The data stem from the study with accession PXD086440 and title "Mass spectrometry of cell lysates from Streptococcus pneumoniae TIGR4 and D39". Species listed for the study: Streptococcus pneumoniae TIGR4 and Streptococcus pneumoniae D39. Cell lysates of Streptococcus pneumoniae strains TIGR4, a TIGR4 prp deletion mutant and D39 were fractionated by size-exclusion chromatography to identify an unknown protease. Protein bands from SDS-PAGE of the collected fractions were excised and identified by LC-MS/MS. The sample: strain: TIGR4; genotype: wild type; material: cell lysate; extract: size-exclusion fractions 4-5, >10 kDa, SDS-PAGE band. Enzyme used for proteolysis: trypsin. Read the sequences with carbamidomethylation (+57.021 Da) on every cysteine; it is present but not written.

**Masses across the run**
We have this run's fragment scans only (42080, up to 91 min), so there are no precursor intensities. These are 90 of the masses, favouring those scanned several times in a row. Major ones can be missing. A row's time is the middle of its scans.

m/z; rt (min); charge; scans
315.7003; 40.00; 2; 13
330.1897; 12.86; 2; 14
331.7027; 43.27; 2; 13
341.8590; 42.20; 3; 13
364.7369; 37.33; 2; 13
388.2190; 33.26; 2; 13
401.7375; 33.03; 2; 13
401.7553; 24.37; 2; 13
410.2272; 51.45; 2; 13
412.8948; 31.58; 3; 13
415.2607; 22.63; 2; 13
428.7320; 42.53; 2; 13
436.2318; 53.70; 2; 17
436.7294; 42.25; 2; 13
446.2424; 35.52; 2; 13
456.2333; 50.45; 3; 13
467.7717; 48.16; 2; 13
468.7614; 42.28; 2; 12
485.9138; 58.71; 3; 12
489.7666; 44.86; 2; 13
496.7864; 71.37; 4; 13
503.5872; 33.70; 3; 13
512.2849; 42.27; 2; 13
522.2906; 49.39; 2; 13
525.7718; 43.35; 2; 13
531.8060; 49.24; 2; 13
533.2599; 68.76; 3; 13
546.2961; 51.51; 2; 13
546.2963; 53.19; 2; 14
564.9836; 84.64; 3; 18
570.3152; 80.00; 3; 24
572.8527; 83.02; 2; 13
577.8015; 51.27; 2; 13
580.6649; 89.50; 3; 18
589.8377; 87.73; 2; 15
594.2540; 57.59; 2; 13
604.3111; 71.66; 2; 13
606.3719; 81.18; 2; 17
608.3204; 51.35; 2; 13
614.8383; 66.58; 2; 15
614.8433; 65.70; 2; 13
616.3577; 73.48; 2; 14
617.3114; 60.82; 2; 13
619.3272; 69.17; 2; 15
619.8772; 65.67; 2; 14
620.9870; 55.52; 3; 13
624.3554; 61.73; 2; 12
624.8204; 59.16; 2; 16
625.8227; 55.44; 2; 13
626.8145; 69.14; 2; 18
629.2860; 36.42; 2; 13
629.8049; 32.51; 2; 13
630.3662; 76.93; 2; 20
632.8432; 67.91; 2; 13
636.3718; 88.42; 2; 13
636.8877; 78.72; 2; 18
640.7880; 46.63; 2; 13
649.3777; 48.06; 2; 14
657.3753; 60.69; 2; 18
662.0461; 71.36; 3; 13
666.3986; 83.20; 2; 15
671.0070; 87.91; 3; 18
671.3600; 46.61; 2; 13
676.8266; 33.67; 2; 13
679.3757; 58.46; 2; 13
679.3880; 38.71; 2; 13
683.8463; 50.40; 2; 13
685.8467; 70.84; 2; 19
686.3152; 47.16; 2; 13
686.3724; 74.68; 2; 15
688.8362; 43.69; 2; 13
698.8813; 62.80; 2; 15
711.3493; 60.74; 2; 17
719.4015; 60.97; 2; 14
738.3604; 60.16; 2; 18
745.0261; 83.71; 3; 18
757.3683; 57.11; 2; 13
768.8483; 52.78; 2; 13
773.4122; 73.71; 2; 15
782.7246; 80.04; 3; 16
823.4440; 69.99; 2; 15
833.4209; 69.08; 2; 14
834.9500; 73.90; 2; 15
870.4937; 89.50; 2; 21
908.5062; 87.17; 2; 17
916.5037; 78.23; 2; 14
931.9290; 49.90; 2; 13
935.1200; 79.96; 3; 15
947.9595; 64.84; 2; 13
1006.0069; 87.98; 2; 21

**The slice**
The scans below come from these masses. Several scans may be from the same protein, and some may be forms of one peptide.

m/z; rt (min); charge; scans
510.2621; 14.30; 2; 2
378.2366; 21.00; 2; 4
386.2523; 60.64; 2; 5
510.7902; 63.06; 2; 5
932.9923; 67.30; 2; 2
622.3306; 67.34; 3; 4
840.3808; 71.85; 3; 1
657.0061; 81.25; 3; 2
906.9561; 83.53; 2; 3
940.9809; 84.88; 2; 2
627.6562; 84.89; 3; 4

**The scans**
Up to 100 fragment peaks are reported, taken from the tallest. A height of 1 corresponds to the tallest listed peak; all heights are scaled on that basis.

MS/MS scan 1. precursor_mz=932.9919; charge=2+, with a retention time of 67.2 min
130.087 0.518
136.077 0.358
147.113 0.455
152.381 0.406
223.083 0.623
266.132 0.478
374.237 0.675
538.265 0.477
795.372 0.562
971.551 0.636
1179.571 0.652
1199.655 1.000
Sequences that fit:
* AEVTHQEVVDAIQAAGVK	90%
Protein: Phenylalanine--tRNA ligase beta subunit (pheT, Q8DQT6)
Peak labels: 130.087: y1-NH3; 147.113: y1; 374.237: y4; 538.265: b5; 795.372: b7; 971.551: y10; 1179.571: b11; 1199.655: y12

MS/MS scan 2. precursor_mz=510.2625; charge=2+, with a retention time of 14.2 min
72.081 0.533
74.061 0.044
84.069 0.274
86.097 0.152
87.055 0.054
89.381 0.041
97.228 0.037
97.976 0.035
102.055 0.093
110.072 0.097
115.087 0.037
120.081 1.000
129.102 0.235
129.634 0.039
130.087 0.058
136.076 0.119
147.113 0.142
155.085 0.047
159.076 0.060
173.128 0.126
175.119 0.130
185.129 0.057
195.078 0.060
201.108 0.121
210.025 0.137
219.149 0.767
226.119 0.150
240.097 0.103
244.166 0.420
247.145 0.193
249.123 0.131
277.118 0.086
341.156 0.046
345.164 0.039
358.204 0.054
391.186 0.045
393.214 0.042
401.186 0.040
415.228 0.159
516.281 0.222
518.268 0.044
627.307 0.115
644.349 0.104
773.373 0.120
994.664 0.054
Sequences that fit:
* VFEQTGNPK	99%
Protein: Phenylalanine--tRNA ligase beta subunit (pheT, Q8DQT6)
Peak labels: 72.081: immonium V; 74.061: immonium T; 87.055: immonium N; 102.055: immonium E; 120.081: immonium F; 129.102: y1-H2O; 130.087: y1-NH3; 147.113: y1; 159.076: int TG; 219.149: a2; 244.166: y2; 247.145: b2; 249.123: int FE-CO; 277.118: int FE; 358.204: y3; 415.228: y4; 516.281: y5; 627.307: y6-NH3; 773.373: y7

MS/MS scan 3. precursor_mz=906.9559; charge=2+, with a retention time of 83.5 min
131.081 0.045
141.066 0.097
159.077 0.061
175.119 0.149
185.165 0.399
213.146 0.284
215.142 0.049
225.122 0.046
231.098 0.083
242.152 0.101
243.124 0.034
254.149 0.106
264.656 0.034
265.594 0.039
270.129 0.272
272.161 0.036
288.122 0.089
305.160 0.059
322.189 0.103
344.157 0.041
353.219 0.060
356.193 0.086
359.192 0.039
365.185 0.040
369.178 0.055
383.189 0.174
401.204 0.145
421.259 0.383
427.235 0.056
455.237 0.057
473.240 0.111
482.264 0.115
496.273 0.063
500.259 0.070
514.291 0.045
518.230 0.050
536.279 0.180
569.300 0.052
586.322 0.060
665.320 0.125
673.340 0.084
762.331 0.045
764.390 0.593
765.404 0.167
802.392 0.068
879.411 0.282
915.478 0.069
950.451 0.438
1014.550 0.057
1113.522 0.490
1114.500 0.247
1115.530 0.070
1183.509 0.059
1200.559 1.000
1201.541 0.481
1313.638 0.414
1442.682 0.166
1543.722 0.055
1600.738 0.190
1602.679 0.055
Sequences that fit:
* VLGTELSYADVEDVFR	99%
Protein: Phenylalanine--tRNA ligase beta subunit (pheT, Q8DQT6)
Peak labels: 131.081: int GT-CO; 141.066: int GT-H2O; 159.077: int GT; 175.119: y1; 185.165: a2; 231.098: int TE; 254.149: int LGT-H2O; 272.161: int LGT; 305.160: y2-NH3; 322.189: y2; 353.219: b4-H2O; 401.204: int LGTE; 421.259: y3; 482.264: b5-H2O; 536.279: y4; 665.320: y5; 764.390: y6; 879.411: y7; 950.451: y8; 1113.522: y9; 1183.509: y10-NH3; 1200.559: y10; 1313.638: y11; 1442.682: y12; 1543.722: y13; 1600.738: y14

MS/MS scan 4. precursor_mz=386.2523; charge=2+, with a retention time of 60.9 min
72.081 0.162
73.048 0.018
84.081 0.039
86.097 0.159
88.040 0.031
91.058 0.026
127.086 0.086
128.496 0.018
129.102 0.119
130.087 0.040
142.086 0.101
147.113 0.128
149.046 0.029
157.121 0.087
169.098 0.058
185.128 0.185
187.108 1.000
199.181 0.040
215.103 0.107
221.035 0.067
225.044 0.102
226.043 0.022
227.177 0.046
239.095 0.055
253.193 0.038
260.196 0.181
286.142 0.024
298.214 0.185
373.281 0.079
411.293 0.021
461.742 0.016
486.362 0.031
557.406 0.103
Sequences that fit:
* DVALLLK	98%
Protein: Phenylalanine--tRNA ligase beta subunit (pheT, Q8DQT6)
Peak labels: 72.081: immonium V; 84.081: immonium K-NH3; 86.097: immonium L/I; 88.040: a1; 129.102: y1-H2O; 130.087: y1-NH3; 147.113: y1; 185.128: int AL; 187.108: a2; 199.181: int LL-CO; 215.103: b2; 227.177: int LL; 260.196: y2; 286.142: b3; 298.214: int ALL; 373.281: y3; 486.362: y4; 557.406: y5

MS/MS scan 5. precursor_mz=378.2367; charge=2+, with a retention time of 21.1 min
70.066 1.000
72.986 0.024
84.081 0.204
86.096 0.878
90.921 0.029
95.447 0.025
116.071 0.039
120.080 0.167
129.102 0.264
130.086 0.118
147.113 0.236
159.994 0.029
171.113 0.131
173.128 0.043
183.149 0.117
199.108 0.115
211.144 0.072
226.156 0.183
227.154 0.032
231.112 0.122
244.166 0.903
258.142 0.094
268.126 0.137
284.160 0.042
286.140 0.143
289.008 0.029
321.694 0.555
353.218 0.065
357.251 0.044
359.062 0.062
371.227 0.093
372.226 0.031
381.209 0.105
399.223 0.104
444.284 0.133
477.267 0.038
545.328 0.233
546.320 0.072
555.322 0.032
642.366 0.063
Sequences that fit:
* LPTSLPK	99%
Protein: Phenylalanine--tRNA ligase beta subunit (pheT, Q8DQT6)
Peak labels: 70.066: immonium P; 84.081: immonium K-NH3; 86.096: immonium L/I; 129.102: y1-H2O; 130.086: y1-NH3; 147.113: y1; 171.113: int PT-CO; 183.149: a2; 199.108: int PT; 211.144: b2; 226.156: y2-H2O; 244.166: y2; 286.140: int PTS; 321.694: y6++; 357.251: y3; 371.227: a4; 381.209: b4-H2O; 399.223: b4; 444.284: y4; 545.328: y5

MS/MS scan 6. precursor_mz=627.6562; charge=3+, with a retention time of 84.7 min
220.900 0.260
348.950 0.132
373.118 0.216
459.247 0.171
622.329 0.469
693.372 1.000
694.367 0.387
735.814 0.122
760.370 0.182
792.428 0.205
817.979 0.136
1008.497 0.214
Sequences that fit:
* QNM[+15.9949]ISGILDTVAYNVAR	90%
Protein: Phenylalanine--tRNA ligase beta subunit (pheT, Q8DQT6)
Peak labels: 373.118: b3-NH3; 622.329: y5; 693.372: y6; 760.370: b7; 792.428: y7; 1008.497: y9

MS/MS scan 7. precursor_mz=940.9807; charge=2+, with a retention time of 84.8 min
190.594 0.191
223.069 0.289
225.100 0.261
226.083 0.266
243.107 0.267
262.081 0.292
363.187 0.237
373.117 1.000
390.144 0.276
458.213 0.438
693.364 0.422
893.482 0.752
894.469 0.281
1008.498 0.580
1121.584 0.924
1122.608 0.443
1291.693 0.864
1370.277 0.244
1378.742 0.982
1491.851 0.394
Sequences that fit:
* QNM[+15.9949]ISGILDTVAYNVAR	99%
Protein: Phenylalanine--tRNA ligase beta subunit (pheT, Q8DQT6)
Peak labels: 225.100: b2-H2O; 226.083: b2-NH3; 243.107: b2; 373.117: b3-NH3; 390.144: b3; 693.364: y6; 893.482: y8; 1008.498: y9; 1121.584: y10; 1291.693: y12; 1378.742: y13

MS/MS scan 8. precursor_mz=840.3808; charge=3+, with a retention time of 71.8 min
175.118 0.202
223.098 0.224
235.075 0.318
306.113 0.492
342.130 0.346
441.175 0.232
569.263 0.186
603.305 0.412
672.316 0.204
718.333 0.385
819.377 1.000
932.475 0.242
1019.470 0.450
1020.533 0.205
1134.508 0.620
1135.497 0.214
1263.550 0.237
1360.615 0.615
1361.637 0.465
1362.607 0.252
Sequences that fit:
* SM[+15.9949]AYSLTFQNPEDSLTDEEVAR	90%
Protein: Phenylalanine--tRNA ligase beta subunit (pheT, Q8DQT6)
Peak labels: 175.118: y1; 235.075: b2; 306.113: b3; 342.130: int PED; 603.305: y5; 718.333: y6; 819.377: y7; 932.475: y8; 1134.508: y10; 1263.550: y11; 1360.615: y12

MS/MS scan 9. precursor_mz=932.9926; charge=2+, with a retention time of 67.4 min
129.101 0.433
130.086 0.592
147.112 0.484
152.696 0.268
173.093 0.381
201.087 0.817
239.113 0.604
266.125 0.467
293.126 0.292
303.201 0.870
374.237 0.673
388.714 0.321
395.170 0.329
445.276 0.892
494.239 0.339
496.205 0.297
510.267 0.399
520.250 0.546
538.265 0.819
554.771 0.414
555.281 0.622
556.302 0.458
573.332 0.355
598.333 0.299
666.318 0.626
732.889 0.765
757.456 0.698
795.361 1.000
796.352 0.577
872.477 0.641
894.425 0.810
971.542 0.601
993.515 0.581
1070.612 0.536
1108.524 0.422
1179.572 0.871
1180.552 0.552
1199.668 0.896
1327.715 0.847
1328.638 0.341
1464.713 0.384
Same precursor as scan 1 and at about the same time. Shared peaks include scan 1's b5, b7, b11, y1, y4, y10 and y12.
Sequences that fit:
* AEVTHQEVVDAIQAAGVK	99%
Protein: Phenylalanine--tRNA ligase beta subunit (pheT, Q8DQT6)
Peak labels: 129.101: y1-H2O; 130.086: y1-NH3; 147.112: y1; 173.093: a2; 201.087: b2; 239.113: int TH; 266.125: int HQ; 303.201: y3; 374.237: y4; 445.276: y5; 510.267: a5; 520.250: b5-H2O; 538.265: b5; 554.771: b10++; 556.302: y6-NH3; 573.332: y6; 666.318: b6; 732.889: y14++; 757.456: y8; 795.361: b7; 872.477: y9; 894.425: b8; 971.542: y10; 993.515: b9; 1070.612: y11; 1108.524: b10; 1179.572: b11; 1199.668: y12; 1327.715: y13

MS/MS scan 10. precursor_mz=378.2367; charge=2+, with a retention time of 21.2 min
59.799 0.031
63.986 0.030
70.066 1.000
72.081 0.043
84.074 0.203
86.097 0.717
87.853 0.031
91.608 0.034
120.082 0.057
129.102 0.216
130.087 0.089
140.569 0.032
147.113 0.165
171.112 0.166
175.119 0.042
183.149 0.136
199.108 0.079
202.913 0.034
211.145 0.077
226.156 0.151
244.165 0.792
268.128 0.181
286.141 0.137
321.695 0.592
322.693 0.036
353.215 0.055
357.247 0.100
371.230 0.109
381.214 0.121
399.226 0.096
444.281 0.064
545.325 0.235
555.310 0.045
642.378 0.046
Same precursor as scan 5 and at about the same time. Recurring here: that scan's b2, b4, y1, y2, y3, y4, y5 and y6++.
Sequences that fit:
* LPTSLPK	99%
Protein: Phenylalanine--tRNA ligase beta subunit (pheT, Q8DQT6)
Peak labels: 70.066: immonium P; 86.097: immonium L/I; 129.102: y1-H2O; 130.087: y1-NH3; 147.113: y1; 171.112: int PT-CO; 183.149: a2; 199.108: int PT; 211.145: b2; 226.156: y2-H2O; 244.165: y2; 268.128: int PTS-H2O; 286.141: int PTS; 321.695: y6++; 357.247: y3; 371.230: a4; 381.214: b4-H2O; 399.226: b4; 444.281: y4; 545.325: y5; 642.378: y6

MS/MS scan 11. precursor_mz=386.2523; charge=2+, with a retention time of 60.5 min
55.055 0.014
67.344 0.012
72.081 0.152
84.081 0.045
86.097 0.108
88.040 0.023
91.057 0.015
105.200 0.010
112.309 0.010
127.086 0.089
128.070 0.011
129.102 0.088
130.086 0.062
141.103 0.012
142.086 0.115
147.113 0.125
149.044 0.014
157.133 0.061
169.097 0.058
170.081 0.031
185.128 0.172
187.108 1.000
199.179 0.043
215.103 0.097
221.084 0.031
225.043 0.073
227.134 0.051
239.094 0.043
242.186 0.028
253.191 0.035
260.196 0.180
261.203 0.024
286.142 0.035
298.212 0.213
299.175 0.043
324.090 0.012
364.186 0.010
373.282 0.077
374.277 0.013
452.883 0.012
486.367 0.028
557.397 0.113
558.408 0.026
The same precursor as scan 4 and at about the same time. Shared peaks include scan 4's b2, b3, y1, y2, y3, y4 and y5.
Sequences that fit:
* DVALLLK	99%
Protein: Phenylalanine--tRNA ligase beta subunit (pheT, Q8DQT6)
Peak labels: 72.081: immonium V; 84.081: immonium K-NH3; 86.097: immonium L/I; 88.040: a1; 129.102: y1-H2O; 130.086: y1-NH3; 147.113: y1; 157.133: int AL-CO; 185.128: int AL; 187.108: a2; 215.103: b2; 242.186: y2-H2O; 260.196: y2; 286.142: b3; 298.212: int ALL; 373.282: y3; 486.367: y4; 557.397: y5

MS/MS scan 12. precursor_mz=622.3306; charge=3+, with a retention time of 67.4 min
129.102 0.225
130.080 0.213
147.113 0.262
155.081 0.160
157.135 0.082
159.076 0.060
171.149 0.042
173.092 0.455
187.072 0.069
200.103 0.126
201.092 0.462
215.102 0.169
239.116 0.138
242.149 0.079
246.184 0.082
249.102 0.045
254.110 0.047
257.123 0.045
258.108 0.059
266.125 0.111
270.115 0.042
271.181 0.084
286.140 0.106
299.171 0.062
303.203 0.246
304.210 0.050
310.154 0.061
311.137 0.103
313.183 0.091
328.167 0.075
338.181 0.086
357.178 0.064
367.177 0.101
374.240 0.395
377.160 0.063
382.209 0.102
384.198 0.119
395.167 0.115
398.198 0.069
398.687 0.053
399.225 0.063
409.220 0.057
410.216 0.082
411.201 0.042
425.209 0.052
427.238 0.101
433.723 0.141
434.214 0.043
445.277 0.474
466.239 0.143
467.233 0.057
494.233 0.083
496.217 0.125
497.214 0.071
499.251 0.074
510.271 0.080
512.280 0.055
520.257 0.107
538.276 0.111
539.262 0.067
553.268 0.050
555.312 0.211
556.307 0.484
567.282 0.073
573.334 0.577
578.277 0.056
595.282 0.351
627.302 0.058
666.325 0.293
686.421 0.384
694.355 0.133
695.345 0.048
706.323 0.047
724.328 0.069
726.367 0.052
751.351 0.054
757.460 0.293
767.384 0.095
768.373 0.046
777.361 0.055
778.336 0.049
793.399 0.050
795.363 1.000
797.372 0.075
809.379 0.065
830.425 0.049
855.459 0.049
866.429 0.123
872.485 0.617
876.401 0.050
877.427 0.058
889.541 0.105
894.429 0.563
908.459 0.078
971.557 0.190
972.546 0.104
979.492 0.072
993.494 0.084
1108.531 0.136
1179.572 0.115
The same neutral mass as scan 9, in a different charge state and at about the same time. Recurring here: that scan's y1, y3, y4, y5, y6, y8, y9 and y10.
Sequences that fit:
* AEVTHQEVVDAIQAAGVK	99%
Protein: Phenylalanine--tRNA ligase beta subunit (pheT, Q8DQT6)
Peak labels: 129.102: y1-H2O; 147.113: y1; 159.076: int DA-CO; 173.092: a2; 187.072: int DA; 200.103: int QA; 215.102: int VD; 239.116: int TH; 242.149: int IQ; 246.184: y2; 258.108: int QE; 266.125: int HQ; 286.140: int VDA; 299.171: int AAGV; 303.203: y3; 338.181: int VTH; 357.178: int QEV; 374.240: y4; 377.160: int HQE-H2O; 395.167: int HQE; 399.225: int VDAI; 445.277: y5; 466.239: int VTHQ; 494.233: int HQEV; 496.217: int THQE; 520.257: b5-H2O; 556.307: y6-NH3; 573.334: y6; 666.325: b6; 686.421: y7; 757.460: y8; 777.361: b7-H2O; 778.336: b7-NH3; 795.363: b7; 855.459: y9-NH3; 872.485: y9; 894.429: b8; 971.557: y10; 993.494: b9; 1108.531: b10; 1179.572: b11

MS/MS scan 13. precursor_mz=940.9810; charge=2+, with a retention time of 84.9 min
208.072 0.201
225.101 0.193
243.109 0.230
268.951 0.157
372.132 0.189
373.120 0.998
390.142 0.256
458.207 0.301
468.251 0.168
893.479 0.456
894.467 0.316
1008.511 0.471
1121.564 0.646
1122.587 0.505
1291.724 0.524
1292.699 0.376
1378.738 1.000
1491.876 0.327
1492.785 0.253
Same precursor as scan 7 and at about the same time. The peaks in common include scan 7's b2, b3, y8, y9 and y13.
Sequences that fit:
* QNM[+15.9949]ISGILDTVAYNVAR	90%
Protein: Phenylalanine--tRNA ligase beta subunit (pheT, Q8DQT6)
Peak labels: 225.101: b2-H2O; 243.109: b2; 372.132: b3-H2O; 373.120: b3-NH3; 390.142: b3; 893.479: y8; 1008.511: y9; 1291.724: y12; 1378.738: y13

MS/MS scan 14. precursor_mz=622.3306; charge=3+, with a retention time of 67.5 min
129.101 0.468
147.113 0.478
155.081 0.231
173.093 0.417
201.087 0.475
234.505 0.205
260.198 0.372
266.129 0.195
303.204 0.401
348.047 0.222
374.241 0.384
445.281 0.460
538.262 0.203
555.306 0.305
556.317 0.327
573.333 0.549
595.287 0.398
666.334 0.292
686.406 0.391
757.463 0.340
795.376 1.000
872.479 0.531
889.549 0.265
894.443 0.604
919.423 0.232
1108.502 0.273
Same precursor as scan 12 and at about the same time. Recurring here: that scan's y1, y3, y4, y5, y6, y7, y8 and y9.
Sequences that fit:
* AEVTHQEVVDAIQAAGVK	99%
Protein: Phenylalanine--tRNA ligase beta subunit (pheT, Q8DQT6)
Peak labels: 129.101: y1-H2O; 147.113: y1; 173.093: a2; 201.087: b2; 303.204: y3; 374.241: y4; 445.281: y5; 538.262: b5; 556.317: y6-NH3; 573.333: y6; 666.334: b6; 686.406: y7; 757.463: y8; 795.376: b7; 872.479: y9; 894.443: b8

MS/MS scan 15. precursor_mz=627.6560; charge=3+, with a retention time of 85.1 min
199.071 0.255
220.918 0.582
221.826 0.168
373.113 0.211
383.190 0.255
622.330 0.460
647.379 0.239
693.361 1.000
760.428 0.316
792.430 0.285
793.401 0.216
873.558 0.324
Same precursor as scan 6 and at about the same time. Shared peaks include scan 6's y5, y6 and y7.
Sequences that fit:
* QNM[+15.9949]ISGILDTVAYNVAR	60%
Protein: Phenylalanine--tRNA ligase beta subunit (pheT, Q8DQT6), if the peptide is right
Peak labels: 373.113: b3-NH3; 622.330: y5; 693.361: y6; 792.430: y7

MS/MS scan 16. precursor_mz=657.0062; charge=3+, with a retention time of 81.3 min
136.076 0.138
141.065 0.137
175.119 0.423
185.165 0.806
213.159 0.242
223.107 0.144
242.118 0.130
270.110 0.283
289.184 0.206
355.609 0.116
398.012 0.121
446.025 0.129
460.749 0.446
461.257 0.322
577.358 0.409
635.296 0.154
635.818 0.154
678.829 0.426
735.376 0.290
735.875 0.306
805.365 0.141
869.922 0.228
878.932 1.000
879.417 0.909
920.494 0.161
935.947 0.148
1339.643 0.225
Compared with scan 3, this peptide measures about 156.10 Da heavier. Recurring here: scan 3's y1. Moved by the same mass: scan 3's y3 to 577.358 (y4 here), y6 to 920.494 (y7 here).
Sequences that fit:
* VLGTELSYADVEDVFRR	90%
Protein: Phenylalanine--tRNA ligase beta subunit (pheT, Q8DQT6)
Peak labels: 136.076: immonium Y; 175.119: y1; 185.165: a2; 213.159: b2; 289.184: y4++; 460.749: y7++; 461.257: y3-NH3; 577.358: y4; 678.829: y11++; 735.376: y12++; 735.875: y12++ iso1; 869.922: y15-H2O++; 878.932: y15++; 920.494: y7; 1339.643: y11-NH3

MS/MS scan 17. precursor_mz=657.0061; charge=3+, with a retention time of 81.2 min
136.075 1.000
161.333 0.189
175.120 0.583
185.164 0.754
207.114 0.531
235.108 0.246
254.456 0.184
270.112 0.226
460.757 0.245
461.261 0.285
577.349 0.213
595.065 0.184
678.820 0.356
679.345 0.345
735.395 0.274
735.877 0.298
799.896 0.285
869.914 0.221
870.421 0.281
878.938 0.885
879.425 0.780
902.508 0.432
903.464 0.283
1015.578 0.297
The same precursor as scan 16 and at about the same time. Shared peaks include scan 16's y1, y4, y7++, y11++ and y15++.
Sequences that fit:
* VLGTELSYADVEDVFRR	90%
Protein: Phenylalanine--tRNA ligase beta subunit (pheT, Q8DQT6)
Peak labels: 136.075: immonium Y; 175.120: y1; 185.164: a2; 207.114: int YA-CO; 235.108: int YA; 460.757: y7++; 461.261: y3-NH3; 577.349: y4; 678.820: y11++; 799.896: y13++; 869.914: y15-H2O++; 870.421: y15-NH3++; 878.938: y15++; 903.464: y7-NH3

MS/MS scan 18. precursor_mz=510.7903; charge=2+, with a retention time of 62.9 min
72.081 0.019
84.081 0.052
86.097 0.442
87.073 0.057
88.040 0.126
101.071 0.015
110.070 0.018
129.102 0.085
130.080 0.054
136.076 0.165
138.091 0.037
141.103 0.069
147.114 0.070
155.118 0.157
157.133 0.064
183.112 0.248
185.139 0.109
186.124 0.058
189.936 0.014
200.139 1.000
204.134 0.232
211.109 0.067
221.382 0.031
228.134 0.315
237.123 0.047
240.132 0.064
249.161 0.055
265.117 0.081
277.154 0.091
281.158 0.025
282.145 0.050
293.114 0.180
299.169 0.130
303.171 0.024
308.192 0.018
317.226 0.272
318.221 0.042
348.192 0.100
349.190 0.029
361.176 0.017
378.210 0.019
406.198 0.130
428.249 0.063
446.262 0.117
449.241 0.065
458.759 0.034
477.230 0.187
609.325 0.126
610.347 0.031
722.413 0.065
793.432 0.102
Sequences that fit:
* NLALYEIGK	99%
Protein: Phenylalanine--tRNA ligase beta subunit (pheT, Q8DQT6)
Peak labels: 84.081: immonium K-NH3; 86.097: immonium L/I; 129.102: y1-H2O; 136.076: immonium Y; 147.114: y1; 186.124: y2-H2O; 200.139: a2; 204.134: y2; 211.109: b2-NH3; 228.134: b2; 249.161: int LY-CO; 265.117: int YE-CO; 277.154: int LY; 281.158: b3-H2O; 282.145: b3-NH3; 293.114: int YE; 299.169: b3; 348.192: int ALY; 406.198: int LYE; 428.249: y4-H2O; 446.262: y4; 609.325: y5; 722.413: y6; 793.432: y7

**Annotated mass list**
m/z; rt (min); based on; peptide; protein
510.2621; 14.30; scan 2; VFEQTGNPK; pheT
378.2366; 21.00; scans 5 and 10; LPTSLPK; pheT
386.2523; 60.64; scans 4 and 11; DVALLLK; pheT
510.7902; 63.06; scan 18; NLALYEIGK; pheT
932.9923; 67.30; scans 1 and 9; AEVTHQEVVDAIQAAGVK; pheT
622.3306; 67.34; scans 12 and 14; AEVTHQEVVDAIQAAGVK; pheT
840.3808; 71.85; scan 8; SM[+15.9949]AYSLTFQNPEDSLTDEEVAR; pheT
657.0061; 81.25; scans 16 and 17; VLGTELSYADVEDVFRR; pheT
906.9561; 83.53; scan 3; VLGTELSYADVEDVFR; pheT
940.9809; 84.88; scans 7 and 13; QNM[+15.9949]ISGILDTVAYNVAR; pheT
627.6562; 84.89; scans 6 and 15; QNM[+15.9949]ISGILDTVAYNVAR; pheT

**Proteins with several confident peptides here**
- Scans 1, 2, 3, 4, 5, 6, 7, 8, 9, 10, 11, 12, 13, 14, 16, 17 and 18: 9 peptides of Phenylalanine--tRNA ligase beta subunit (pheT, Q8DQT6). These scans cover residues 420-436, 478-484, 551-567, 571-588, 715-739 and 761-782 of its 800 residues. Scan 15 may belong here too.